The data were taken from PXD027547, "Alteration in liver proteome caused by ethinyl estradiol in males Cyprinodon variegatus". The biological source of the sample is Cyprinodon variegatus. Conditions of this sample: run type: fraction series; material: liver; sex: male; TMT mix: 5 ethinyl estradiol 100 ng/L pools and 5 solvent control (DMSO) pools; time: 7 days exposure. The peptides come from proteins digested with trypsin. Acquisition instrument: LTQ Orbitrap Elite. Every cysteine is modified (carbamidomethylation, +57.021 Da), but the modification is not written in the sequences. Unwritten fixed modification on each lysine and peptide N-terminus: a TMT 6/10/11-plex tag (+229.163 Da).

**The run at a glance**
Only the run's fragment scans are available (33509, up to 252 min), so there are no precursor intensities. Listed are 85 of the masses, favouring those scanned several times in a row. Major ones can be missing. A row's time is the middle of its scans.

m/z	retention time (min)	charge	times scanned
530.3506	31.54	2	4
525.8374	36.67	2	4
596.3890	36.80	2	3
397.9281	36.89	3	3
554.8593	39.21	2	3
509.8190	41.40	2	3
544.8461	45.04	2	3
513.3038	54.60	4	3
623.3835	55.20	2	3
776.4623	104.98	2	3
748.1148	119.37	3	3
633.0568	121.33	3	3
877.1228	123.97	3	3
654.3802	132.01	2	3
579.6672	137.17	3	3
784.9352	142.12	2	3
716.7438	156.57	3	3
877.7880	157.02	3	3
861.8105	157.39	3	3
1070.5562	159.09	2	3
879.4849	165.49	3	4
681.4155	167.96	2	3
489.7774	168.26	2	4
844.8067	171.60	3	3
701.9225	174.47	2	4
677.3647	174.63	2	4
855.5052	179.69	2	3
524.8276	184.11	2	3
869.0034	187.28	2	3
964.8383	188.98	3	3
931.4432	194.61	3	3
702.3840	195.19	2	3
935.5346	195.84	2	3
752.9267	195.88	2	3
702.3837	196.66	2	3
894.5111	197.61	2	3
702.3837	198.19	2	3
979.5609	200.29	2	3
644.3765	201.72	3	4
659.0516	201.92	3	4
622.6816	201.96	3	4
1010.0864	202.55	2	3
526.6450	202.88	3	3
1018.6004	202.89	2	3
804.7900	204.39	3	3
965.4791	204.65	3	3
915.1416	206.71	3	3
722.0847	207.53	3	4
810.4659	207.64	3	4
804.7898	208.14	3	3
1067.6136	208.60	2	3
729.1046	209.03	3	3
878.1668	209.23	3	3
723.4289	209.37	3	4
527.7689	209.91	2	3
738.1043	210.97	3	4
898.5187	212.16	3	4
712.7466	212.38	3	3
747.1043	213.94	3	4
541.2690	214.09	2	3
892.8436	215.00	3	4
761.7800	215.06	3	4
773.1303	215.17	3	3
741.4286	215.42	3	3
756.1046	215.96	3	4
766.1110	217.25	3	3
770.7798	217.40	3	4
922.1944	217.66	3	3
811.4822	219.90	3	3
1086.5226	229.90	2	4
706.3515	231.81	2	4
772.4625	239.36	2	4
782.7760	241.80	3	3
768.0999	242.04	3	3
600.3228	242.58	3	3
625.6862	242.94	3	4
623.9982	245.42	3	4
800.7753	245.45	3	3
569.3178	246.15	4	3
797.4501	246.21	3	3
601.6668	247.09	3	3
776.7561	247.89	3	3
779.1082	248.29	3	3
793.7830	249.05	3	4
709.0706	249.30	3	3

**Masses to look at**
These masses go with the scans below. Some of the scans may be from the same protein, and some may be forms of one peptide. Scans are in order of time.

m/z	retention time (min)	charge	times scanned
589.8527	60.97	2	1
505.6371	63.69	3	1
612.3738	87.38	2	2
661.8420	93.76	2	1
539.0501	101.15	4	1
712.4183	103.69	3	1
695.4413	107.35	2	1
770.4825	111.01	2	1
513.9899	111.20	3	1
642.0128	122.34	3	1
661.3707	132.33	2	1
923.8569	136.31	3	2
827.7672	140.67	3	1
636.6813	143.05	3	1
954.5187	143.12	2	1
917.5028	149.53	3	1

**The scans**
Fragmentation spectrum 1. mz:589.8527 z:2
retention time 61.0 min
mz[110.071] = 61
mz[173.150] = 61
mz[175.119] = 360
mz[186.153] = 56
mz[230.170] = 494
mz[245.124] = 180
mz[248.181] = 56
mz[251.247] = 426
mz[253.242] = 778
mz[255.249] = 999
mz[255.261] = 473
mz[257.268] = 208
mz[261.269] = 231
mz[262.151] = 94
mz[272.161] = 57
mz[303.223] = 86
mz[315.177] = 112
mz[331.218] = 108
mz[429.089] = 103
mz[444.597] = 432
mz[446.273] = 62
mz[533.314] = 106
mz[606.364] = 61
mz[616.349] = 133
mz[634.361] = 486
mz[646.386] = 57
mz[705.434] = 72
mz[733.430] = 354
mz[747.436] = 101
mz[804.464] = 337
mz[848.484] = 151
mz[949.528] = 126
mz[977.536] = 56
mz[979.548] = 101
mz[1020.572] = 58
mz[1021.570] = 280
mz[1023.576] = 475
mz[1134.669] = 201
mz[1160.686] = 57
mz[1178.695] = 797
Best hit: TTTTVAISR (high, 99%)
Assigned peaks: 175.119 is y1 +R | 262.151 is y2 +S | 446.273 is y4 +AI | 646.386 is y6 +TV | 747.436 is y7 +T | 848.484 is y8 +T | 331.218 is b1 +T | 533.314 is b3 +TT | 634.361 is b4 +T | 733.430 is b5 +V | 804.464 is b6 +A | 245.124 is y2-NH3 | 616.349 is b4-H2O | 303.223 is a1 | 606.364 is a4 | 705.434 is a5 | 1178.695 is precursor | 272.161 is internal TVA | 230.170 is intact tag

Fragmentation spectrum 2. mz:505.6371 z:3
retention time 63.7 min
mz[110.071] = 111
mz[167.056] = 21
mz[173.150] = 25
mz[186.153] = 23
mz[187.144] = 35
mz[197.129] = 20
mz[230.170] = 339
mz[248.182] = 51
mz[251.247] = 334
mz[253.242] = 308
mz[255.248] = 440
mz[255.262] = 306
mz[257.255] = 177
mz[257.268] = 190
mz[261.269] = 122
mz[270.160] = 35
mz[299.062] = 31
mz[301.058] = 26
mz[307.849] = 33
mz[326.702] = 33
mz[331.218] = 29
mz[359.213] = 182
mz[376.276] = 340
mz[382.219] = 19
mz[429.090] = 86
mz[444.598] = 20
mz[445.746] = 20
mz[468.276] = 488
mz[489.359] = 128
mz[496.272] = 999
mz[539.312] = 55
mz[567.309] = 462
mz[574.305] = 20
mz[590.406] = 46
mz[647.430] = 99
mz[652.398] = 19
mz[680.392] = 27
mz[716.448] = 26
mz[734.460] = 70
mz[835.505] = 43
Best hit: EHALTSGTIK (high, 99%)
Assigned peaks: 376.276 is y1 +K | 489.359 is y2 +I | 590.406 is y3 +T | 647.430 is y4 +G | 734.460 is y5 +S | 835.505 is y6 +T | 359.213 is b1 +E | 496.272 is b2 +H | 567.309 is b3 +A | 680.392 is b4 +L | 716.448 is y5-H2O | 382.219 is b5-H2O^2 | 331.218 is a1 | 468.276 is a2 | 539.312 is a3 | 652.398 is a4 | 110.071 is immonium H | 230.170 is intact tag

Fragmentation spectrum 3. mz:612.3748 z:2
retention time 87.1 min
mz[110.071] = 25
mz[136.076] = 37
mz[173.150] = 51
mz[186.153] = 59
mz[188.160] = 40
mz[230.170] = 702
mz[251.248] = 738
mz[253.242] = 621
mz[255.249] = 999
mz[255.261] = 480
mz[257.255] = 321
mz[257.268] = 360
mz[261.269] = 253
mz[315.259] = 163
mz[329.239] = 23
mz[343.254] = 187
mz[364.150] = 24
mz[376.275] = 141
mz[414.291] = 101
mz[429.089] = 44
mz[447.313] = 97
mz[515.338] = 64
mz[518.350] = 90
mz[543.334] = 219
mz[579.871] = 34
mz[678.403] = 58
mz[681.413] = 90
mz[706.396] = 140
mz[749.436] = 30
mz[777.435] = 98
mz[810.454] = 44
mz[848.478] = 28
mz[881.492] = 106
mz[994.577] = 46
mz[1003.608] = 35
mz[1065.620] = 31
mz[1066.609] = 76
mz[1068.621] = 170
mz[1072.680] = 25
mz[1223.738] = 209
Best hit: LAEYAAK (fairly high, 90%)
Assigned peaks: 376.275 is y1 +K | 447.313 is y2 +A | 518.350 is y3 +A | 681.413 is y4 +Y | 810.454 is y5 +E | 881.492 is y6 +A | 343.254 is b1 +L | 414.291 is b2 +A | 543.334 is b3 +E | 706.396 is b4 +Y | 777.435 is b5 +A | 848.478 is b6 +A | 315.259 is a1 | 515.338 is a3 | 678.403 is a4 | 749.436 is a5 | 1223.738 is precursor | 364.150 is internal AEY | 136.076 is immonium Y | 230.170 is intact tag

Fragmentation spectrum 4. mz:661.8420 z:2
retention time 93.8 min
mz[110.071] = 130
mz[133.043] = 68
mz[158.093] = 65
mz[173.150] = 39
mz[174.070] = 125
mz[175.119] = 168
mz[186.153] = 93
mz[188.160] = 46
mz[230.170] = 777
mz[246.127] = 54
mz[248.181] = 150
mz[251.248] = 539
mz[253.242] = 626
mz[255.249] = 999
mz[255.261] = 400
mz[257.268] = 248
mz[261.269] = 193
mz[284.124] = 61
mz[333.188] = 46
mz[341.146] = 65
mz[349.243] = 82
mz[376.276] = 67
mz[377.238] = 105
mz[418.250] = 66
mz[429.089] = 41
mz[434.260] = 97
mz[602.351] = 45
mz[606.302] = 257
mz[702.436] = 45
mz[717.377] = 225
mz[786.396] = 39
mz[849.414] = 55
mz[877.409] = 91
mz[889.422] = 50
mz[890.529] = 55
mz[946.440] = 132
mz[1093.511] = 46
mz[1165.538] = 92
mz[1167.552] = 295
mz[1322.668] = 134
Best hit: FGPADCLGTR (high, 99%)
Assigned peaks: 175.119 is y1 +R | 333.188 is y3 +GT | 606.302 is y5 +CL | 889.422 is y8 +PAD | 946.440 is y9 +G | 377.238 is b1 +F | 434.260 is b2 +G | 602.351 is b4 +PA | 717.377 is b5 +D | 877.409 is b6 +C | 158.093 is y1-NH3 | 349.243 is a1 | 849.414 is a6 | 1322.668 is precursor | 133.043 is immonium C(cam) | 230.170 is intact tag

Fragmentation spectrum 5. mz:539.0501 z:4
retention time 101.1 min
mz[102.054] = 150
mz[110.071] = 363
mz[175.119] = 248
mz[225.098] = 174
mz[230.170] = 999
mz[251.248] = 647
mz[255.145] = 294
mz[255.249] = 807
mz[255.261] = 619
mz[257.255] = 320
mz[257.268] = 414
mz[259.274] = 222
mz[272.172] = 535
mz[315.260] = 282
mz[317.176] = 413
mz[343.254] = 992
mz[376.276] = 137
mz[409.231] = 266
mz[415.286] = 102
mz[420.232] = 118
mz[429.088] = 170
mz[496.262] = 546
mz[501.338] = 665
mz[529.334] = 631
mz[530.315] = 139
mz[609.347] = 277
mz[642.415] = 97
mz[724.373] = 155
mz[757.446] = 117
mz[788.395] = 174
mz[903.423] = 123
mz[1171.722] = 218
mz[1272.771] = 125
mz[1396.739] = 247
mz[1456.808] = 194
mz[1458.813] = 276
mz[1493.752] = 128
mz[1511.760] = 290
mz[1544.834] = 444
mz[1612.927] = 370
Best hit: LWLN(deam)GKEEDISHPR (high, 99%)
Assigned peaks: 175.119 is y1 +R | 272.172 is y2 +P | 409.231 is y3 +H | 496.262 is y4 +S | 609.347 is y5 +I | 724.373 is y6 +D | 1396.739 is y10 | 1511.760 is y11 +N(deam) | 343.254 is b1 +L | 529.334 is b2 +W | 642.415 is b3 +L | 757.446 is b4 +N(deam) | 1171.722 is b6 +GK | 1544.834 is b9 +EED | 255.145 is y2-NH3 | 1493.752 is y11-H2O | 315.260 is a1 | 501.338 is a2 | 225.098 is internal SH | 415.286 is internal GK | 530.315 is internal N(deam)GK | 102.054 is immonium E | 110.071 is immonium H | 230.170 is intact tag

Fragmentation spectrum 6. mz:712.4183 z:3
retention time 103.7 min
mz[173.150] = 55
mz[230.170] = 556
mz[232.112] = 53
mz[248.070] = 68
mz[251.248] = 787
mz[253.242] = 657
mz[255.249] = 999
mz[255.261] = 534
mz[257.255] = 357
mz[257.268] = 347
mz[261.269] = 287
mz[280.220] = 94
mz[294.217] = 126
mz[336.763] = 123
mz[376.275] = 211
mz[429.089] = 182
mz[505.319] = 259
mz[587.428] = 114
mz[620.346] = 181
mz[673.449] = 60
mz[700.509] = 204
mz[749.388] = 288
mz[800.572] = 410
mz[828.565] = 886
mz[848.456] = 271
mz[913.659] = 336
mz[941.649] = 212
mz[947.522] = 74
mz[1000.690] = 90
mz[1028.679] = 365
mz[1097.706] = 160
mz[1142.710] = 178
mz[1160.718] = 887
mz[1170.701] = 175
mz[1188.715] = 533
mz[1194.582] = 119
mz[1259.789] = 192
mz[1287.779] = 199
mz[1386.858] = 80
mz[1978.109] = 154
Best hit: KLQISCVVEDEK (high, 99%)
Assigned peaks: 376.275 is y1 +K | 505.319 is y2 +E | 620.346 is y3 +D | 749.388 is y4 +E | 848.456 is y5 +V | 947.522 is y6 +V | 1194.582 is y8 +SC | 587.428 is b1 +K | 294.217 is b1^2 | 700.509 is b2 +L | 828.565 is b3 +Q | 941.649 is b4 +I | 1028.679 is b5 +S | 1188.715 is b6 +C | 1287.779 is b7 +V | 1386.858 is b8 +V | 1170.701 is b6-H2O | 800.572 is a3 | 913.659 is a4 | 1000.690 is a5 | 1160.718 is a6 | 1259.789 is a7 | 230.170 is intact tag

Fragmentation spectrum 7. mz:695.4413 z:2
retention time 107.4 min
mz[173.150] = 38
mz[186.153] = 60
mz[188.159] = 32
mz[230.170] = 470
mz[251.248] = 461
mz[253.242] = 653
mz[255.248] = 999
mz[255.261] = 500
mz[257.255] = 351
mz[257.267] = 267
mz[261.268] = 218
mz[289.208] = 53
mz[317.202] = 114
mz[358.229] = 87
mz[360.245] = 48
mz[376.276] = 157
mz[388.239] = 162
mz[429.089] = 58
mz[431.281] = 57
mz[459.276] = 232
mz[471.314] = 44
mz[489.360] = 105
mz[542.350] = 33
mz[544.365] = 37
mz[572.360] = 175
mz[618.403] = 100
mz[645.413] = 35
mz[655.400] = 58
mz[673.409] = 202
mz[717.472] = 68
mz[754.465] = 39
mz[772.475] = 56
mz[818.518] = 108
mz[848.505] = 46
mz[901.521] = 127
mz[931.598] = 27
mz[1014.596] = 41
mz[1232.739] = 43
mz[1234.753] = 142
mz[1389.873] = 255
Best hit: SAALTVELK (high, 99%)
Assigned peaks: 376.276 is y1 +K | 489.360 is y2 +L | 618.403 is y3 +E | 717.472 is y4 +V | 818.518 is y5 +T | 931.598 is y6 +L | 317.202 is b1 +S | 388.239 is b2 +A | 459.276 is b3 +A | 572.360 is b4 +L | 673.409 is b5 +T | 772.475 is b6 +V | 901.521 is b7 +E | 1014.596 is b8 +L | 655.400 is b5-H2O | 754.465 is b6-H2O | 289.208 is a1 | 360.245 is a2 | 431.281 is a3 | 544.365 is a4 | 645.413 is a5 | 1389.873 is precursor | 230.170 is intact tag

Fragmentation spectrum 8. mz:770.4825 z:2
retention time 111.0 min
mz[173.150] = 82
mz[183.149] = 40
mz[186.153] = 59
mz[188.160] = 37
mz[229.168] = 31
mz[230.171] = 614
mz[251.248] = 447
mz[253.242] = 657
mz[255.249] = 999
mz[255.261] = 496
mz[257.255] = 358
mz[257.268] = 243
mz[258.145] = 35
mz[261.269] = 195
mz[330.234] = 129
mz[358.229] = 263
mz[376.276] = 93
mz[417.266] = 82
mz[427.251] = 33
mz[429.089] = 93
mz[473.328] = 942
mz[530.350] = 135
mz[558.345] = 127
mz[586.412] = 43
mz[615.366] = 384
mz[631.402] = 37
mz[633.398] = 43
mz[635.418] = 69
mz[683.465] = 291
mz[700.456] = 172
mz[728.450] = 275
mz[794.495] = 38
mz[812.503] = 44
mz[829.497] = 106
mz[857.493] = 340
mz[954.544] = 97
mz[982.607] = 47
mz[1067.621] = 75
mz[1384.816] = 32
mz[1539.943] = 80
Best hit: QSIGLEPLPK (high, 99%)
Assigned peaks: 376.276 is y1 +K | 473.328 is y2 +P | 586.412 is y3 +L | 683.465 is y4 +P | 812.503 is y5 +E | 982.607 is y7 +GL | 358.229 is b1 +Q | 558.345 is b3 +SI | 615.366 is b4 +G | 728.450 is b5 +L | 857.493 is b6 +E | 954.544 is b7 +P | 1067.621 is b8 +L | 794.495 is y5-H2O | 427.251 is b2-H2O | 330.234 is a1 | 417.266 is a2 | 530.350 is a3 | 700.456 is a5 | 829.497 is a6 | 1539.943 is precursor | 258.145 is internal SIG | 230.171 is intact tag

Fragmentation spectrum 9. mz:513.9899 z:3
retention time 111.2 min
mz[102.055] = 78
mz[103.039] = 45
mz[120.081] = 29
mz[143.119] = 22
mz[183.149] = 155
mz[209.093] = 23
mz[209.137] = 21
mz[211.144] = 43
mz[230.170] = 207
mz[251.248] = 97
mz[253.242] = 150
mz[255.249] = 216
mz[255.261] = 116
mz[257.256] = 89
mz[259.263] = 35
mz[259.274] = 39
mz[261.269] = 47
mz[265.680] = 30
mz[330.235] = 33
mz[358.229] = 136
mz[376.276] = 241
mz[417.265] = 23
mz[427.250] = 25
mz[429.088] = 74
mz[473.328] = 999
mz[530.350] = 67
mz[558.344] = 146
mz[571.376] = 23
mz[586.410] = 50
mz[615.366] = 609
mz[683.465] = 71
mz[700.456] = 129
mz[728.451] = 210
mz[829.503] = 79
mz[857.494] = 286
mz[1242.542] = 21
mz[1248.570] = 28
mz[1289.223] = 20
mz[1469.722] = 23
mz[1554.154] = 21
Same neutral mass as scan 8, in a different charge state and at about the same time. The peaks in common include scan 8's b3, b4, b5, b6, y1, y2, y3 and y4.
Best hit: QSIGLEPLPK (high, 99%)
Assigned peaks: 376.276 is y1 +K | 473.328 is y2 +P | 586.410 is y3 +L | 683.465 is y4 +P | 358.229 is b1 +Q | 558.344 is b3 +SI | 615.366 is b4 +G | 728.451 is b5 +L | 857.494 is b6 +E | 427.250 is b2-H2O | 330.235 is a1 | 417.265 is a2 | 530.350 is a3 | 700.456 is a5 | 829.503 is a6 | 183.149 is internal PL-CO | 211.144 is internal PL | 102.055 is immonium E | 230.170 is intact tag

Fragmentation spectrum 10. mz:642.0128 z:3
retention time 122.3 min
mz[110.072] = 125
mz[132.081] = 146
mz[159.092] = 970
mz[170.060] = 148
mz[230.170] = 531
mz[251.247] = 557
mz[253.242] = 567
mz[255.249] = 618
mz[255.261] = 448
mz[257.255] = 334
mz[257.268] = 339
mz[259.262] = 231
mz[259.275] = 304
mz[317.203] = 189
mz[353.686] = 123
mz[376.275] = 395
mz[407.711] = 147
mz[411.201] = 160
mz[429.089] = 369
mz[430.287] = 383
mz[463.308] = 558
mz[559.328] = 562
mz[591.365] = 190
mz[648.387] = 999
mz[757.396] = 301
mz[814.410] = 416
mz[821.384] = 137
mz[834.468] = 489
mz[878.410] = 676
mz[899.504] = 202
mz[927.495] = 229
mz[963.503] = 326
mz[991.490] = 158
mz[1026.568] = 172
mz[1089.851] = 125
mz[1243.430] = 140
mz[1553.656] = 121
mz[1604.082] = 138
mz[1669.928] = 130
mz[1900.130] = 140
Best hit: SIEM(ox)DGLVWGQSK (high, 99%)
Assigned peaks: 376.275 is y1 +K | 463.308 is y2 +S | 591.365 is y3 +Q | 648.387 is y4 +G | 834.468 is y5 +W | 317.203 is b1 +S | 430.287 is b2 +I | 559.328 is b3 +E | 821.384 is b5 +M(ox)D | 878.410 is b6 +G | 991.490 is b7 +L | 757.396 is b5-CH4SO | 814.410 is b6-CH4SO | 927.495 is b7-CH4SO | 1026.568 is b8-CH4SO | 963.503 is a7 | 159.092 is immonium W | 230.170 is intact tag

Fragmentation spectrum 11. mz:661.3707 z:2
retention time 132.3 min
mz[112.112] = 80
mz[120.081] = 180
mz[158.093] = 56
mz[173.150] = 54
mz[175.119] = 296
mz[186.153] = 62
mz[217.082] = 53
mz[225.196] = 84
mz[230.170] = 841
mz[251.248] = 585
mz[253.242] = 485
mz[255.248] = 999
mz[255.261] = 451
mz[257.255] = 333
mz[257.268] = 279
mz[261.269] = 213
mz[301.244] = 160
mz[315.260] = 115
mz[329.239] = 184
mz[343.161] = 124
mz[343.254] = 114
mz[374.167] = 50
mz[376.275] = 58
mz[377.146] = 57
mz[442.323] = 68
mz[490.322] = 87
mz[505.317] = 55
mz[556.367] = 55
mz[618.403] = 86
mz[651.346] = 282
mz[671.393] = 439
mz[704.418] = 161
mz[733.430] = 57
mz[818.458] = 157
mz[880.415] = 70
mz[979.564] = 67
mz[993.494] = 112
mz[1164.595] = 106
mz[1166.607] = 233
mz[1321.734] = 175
Best hit: VLNDFLSER (high, 99%)
Assigned peaks: 175.119 is y1 +R | 651.346 is y5 | 880.415 is y7 +ND | 993.494 is y8 +L | 329.239 is b1 +V | 442.323 is b2 +L | 556.367 is b3 +N | 671.393 is b4 +D | 818.458 is b5 +F | 158.093 is y1-NH3 | 374.167 is y3-NH3 | 301.244 is a1 | 1321.734 is precursor | 343.161 is internal LND | 377.146 is internal NDF | 120.081 is immonium F | 230.170 is intact tag
Likely also present: IFVDIEK/2 at m/z 661.41, with 376.275 is y1 | 490.322 is b2 | 505.317 is y2 | 618.403 is y3 | 704.418 is b4 | 733.430 is y4 | 979.564 is y6

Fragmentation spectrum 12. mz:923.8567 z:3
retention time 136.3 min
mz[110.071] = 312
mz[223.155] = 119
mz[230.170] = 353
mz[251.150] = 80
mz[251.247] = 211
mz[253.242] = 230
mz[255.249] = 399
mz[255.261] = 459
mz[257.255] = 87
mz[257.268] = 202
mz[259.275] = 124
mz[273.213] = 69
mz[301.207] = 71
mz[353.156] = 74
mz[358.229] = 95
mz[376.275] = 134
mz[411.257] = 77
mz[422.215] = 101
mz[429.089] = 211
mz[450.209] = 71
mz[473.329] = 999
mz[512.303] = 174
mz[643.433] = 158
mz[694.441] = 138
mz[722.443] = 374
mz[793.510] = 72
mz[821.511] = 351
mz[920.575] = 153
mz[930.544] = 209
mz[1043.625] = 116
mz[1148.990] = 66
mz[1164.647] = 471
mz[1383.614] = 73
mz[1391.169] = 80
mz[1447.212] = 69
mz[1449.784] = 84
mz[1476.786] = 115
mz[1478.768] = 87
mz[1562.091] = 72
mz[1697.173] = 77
Best hit: AGPGPLVVEDPSQHLLSAEGLPK (high, 99%)
Assigned peaks: 376.275 is y1 +K | 473.329 is y2 +P | 643.433 is y4 +GL | 930.544 is y7 +SAE | 1043.625 is y8 +L | 301.207 is b1 +A | 358.229 is b2 +G | 512.303 is b4 +PG | 722.443 is b6 +PL | 821.511 is b7 +V | 920.575 is b8 +V | 1164.647 is b10 +ED | 1476.786 is b13 +PSQ | 273.213 is a1 | 694.441 is a6 | 793.510 is a7 | 223.155 is internal HL-CO | 251.150 is internal HL | 353.156 is internal SQH | 450.209 is internal PSQH | 110.071 is immonium H | 230.170 is intact tag

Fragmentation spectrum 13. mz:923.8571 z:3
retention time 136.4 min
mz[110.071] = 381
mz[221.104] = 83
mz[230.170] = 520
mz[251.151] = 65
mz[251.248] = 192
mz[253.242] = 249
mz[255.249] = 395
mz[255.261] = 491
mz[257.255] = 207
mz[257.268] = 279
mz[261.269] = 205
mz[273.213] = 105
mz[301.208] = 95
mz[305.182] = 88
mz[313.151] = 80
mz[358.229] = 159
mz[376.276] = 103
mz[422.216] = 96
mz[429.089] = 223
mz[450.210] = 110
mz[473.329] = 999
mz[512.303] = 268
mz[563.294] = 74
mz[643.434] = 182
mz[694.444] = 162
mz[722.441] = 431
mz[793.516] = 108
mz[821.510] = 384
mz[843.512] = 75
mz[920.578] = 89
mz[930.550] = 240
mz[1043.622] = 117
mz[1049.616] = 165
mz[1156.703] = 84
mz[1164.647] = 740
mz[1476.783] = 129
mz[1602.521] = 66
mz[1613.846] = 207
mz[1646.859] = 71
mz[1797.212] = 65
Same precursor as scan 12 and at about the same time. Recurring here: that scan's b8, b10, b13, y1, y2, y4, y7 and y8.
Best hit: AGPGPLVVEDPSQHLLSAEGLPK (high, 99%)
Assigned peaks: 376.276 is y1 +K | 473.329 is y2 +P | 643.434 is y4 +GL | 843.512 is y6 +AE | 930.550 is y7 +S | 1043.622 is y8 +L | 1156.703 is y9 +L | 301.208 is b1 +A | 358.229 is b2 +G | 512.303 is b4 +PG | 722.441 is b6 +PL | 821.510 is b7 +V | 920.578 is b8 +V | 1049.616 is b9 +E | 1164.647 is b10 +D | 1476.783 is b13 +PSQ | 1613.846 is b14 +H | 273.213 is a1 | 694.444 is a6 | 793.516 is a7 | 251.151 is internal HL | 313.151 is internal PSQ | 450.210 is internal PSQH | 563.294 is internal PSQHL | 110.071 is immonium H | 230.170 is intact tag

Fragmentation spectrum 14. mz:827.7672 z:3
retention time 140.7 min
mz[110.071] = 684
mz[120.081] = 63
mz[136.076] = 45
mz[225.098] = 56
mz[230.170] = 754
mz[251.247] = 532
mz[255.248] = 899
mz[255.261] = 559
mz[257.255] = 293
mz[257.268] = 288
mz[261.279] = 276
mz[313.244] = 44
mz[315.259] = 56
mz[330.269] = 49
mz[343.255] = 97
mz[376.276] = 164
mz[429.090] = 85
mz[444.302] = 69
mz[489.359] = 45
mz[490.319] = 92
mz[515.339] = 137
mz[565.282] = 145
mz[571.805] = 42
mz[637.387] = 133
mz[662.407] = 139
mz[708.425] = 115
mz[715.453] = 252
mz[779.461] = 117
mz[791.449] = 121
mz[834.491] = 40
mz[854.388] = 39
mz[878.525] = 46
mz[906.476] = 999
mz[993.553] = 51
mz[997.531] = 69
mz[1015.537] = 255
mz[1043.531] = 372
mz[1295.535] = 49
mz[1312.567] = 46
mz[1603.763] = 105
Best hit: ITAFEDHVQSMDVAAFNK (high, 99%)
Assigned peaks: 376.276 is y1 +K | 490.319 is y2 +N | 637.387 is y3 +F | 708.425 is y4 +A | 779.461 is y5 +A | 878.525 is y6 +V | 993.553 is y7 +D | 343.255 is b1 +I | 444.302 is b2 +T | 515.339 is b3 +A | 662.407 is b4 +F | 791.449 is b5 +E | 906.476 is b6 +D | 1043.531 is b7 +H | 571.805 is b8^2 +V | 1603.763 is b12 | 315.259 is a1 | 1015.537 is a7 | 110.071 is immonium H | 120.081 is immonium F | 230.170 is intact tag

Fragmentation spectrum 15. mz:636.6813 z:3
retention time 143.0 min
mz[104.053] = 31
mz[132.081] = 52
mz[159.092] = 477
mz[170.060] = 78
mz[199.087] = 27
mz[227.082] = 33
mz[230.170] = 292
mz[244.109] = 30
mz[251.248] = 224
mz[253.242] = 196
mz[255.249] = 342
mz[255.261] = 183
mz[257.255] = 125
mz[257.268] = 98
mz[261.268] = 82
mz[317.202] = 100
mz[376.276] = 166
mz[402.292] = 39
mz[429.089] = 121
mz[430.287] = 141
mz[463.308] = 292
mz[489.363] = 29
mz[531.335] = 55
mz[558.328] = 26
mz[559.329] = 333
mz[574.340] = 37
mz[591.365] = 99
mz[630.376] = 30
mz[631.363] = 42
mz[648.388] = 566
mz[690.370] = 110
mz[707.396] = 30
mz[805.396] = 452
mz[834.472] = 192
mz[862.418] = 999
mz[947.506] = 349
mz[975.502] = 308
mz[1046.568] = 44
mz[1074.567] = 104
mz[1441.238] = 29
Compared with scan 10, this peptide measures about 15.99 Da lighter. Recurring here: that scan's b1, b2, b3, y1, y2, y3, y4 and y5. Moved by the same mass: that scan's b5 to 805.396, b6 to 862.418, b7 to 975.502.
Best hit: SIEMDGLVWGQSK (high, 99%)
Assigned peaks: 376.276 is y1 +K | 463.308 is y2 +S | 591.365 is y3 +Q | 648.388 is y4 +G | 834.472 is y5 +W | 317.202 is b1 +S | 430.287 is b2 +I | 559.329 is b3 +E | 690.370 is b4 +M | 805.396 is b5 +D | 862.418 is b6 +G | 975.502 is b7 +L | 1074.567 is b8 +V | 574.340 is y3-NH3 | 630.376 is y4-H2O | 631.363 is y4-NH3 | 402.292 is a2 | 531.335 is a3 | 947.506 is a7 | 244.109 is internal WG | 104.053 is immonium M | 159.092 is immonium W | 230.170 is intact tag

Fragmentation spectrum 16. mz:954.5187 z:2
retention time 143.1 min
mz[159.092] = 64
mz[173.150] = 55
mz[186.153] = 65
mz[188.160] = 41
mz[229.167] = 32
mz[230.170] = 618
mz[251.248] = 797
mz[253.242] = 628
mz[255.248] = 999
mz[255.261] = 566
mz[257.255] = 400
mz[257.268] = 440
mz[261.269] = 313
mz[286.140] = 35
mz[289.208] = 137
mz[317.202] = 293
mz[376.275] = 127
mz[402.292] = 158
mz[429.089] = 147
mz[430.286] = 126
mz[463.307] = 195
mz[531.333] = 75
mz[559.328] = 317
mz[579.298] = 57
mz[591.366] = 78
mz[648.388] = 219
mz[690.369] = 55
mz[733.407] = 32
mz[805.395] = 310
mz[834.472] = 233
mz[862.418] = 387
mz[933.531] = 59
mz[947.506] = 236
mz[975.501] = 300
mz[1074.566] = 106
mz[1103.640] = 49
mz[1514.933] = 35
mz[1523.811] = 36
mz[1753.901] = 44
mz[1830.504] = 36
The same neutral mass as scan 15, in a different charge state and at about the same time. The peaks in common include that scan's b6, b7, b8, y1, y2, y3, y4 and y5.
Best hit: SIEMDGLVWGQSK (high, 99%)
Assigned peaks: 376.275 is y1 +K | 463.307 is y2 +S | 591.366 is y3 +Q | 648.388 is y4 +G | 834.472 is y5 +W | 933.531 is y6 +V | 1103.640 is y8 +GL | 317.202 is b1 +S | 430.286 is b2 +I | 559.328 is b3 +E | 690.369 is b4 +M | 805.395 is b5 +D | 862.418 is b6 +G | 975.501 is b7 +L | 1074.566 is b8 +V | 289.208 is a1 | 402.292 is a2 | 531.333 is a3 | 947.506 is a7 | 286.140 is internal DGL | 159.092 is immonium W | 230.170 is intact tag

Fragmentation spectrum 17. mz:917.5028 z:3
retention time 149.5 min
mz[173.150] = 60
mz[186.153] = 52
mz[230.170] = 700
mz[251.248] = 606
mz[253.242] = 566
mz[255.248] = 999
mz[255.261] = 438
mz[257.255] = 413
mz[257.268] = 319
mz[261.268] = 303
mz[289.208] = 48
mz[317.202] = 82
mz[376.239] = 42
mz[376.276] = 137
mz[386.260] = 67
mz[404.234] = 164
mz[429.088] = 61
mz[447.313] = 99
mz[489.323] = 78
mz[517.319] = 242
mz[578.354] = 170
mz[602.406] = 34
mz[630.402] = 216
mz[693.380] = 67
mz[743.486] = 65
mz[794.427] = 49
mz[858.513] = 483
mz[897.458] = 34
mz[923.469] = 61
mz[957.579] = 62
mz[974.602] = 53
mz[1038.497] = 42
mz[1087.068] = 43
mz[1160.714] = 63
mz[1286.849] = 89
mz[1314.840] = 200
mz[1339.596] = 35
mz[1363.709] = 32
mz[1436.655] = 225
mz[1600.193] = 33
Best hit: SSILLDVKPWDDETDMAK (low, 50%) or SSLLLDVKPWDDETDMAK (low, 50%)
The I/L forms fit the peaks equally well.
Assigned peaks, taking the likeliest candidate: 376.276 is y1 +K | 447.313 is y2 +A | 578.354 is y3 +M | 693.380 is y4 +D | 794.427 is y5 +T | 923.469 is y6 +E | 1038.497 is y7 +D | 1339.596 is y9 +WD | 1436.655 is y10 +P | 897.458 is y11^2 +K | 317.202 is b1 +S | 404.234 is b2 +S | 517.319 is b3 +I | 630.402 is b4 +L | 743.486 is b5 +L | 858.513 is b6 +D | 957.579 is b7 +V | 1314.840 is b8 +K | 1087.068 is b15^2 | 289.208 is a1 | 376.239 is a2 | 489.323 is a3 | 602.406 is a4 | 1286.849 is a8 | 230.170 is intact tag

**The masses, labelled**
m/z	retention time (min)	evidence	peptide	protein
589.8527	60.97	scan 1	TTTTVAISR	Diphosphomevalonate decarboxylase (A0A3Q2DE61)
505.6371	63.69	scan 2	EHALTSGTIK	Elongin-C (A0A3Q2E1Y2)
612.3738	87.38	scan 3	LAEYAAK	Elongation factor 1-beta (A0A3Q2EGB0)
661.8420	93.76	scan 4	FGPADCLGTR	long-chain-fatty-acid--CoA ligase (A0A3Q2DG37)
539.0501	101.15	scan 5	LWLN(deam)GKEEDISHPR	Diphosphomevalonate decarboxylase (A0A3Q2DE61)
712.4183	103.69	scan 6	KLQISCVVEDEK	Elongation factor 1-beta (A0A3Q2EGB0)
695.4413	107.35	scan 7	SAALTVELK	Diphosphomevalonate decarboxylase (A0A3Q2DE61)
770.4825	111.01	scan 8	QSIGLEPLPK	Diphosphomevalonate decarboxylase (A0A3Q2DE61)
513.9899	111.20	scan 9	QSIGLEPLPK	Diphosphomevalonate decarboxylase (A0A3Q2DE61)
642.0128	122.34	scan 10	SIEM(ox)DGLVWGQSK	Elongation factor 1-beta (A0A3Q2EGB0)
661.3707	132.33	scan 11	VLNDFLSER	Elongation factor 1-beta (A0A3Q2EGB0)
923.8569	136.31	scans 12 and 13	AGPGPLVVEDPSQHLLSAEGLPK	Diphosphomevalonate decarboxylase (A0A3Q2DE61)
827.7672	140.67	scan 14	ITAFEDHVQSMDVAAFNK	Elongation factor 1-beta (A0A3Q2EGB0)
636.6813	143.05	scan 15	SIEMDGLVWGQSK	Elongation factor 1-beta (A0A3Q2EGB0)
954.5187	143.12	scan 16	SIEMDGLVWGQSK	Elongation factor 1-beta (A0A3Q2EGB0)
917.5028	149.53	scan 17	SSILLDVKPWDDETDMAK (I or L uncertain)	Elongation factor 1-beta (A0A3Q2EGB0)

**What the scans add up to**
- Scans 1, 5, 7, 8, 9, 12 and 13: 5 peptides of Diphosphomevalonate decarboxylase (A0A3Q2DE61). These scans cover residues 52-60, 67-80, 350-368 and 378-400 of its 403 residues.
- Scans 3, 6, 10, 11, 14, 15, 16 and 17: 6 peptides of Elongation factor 1-beta (A0A3Q2EGB0). These scans cover residues 91-99, 199-205, 216-233, 240-252, 262-273 and 283-300 of its 301 residues.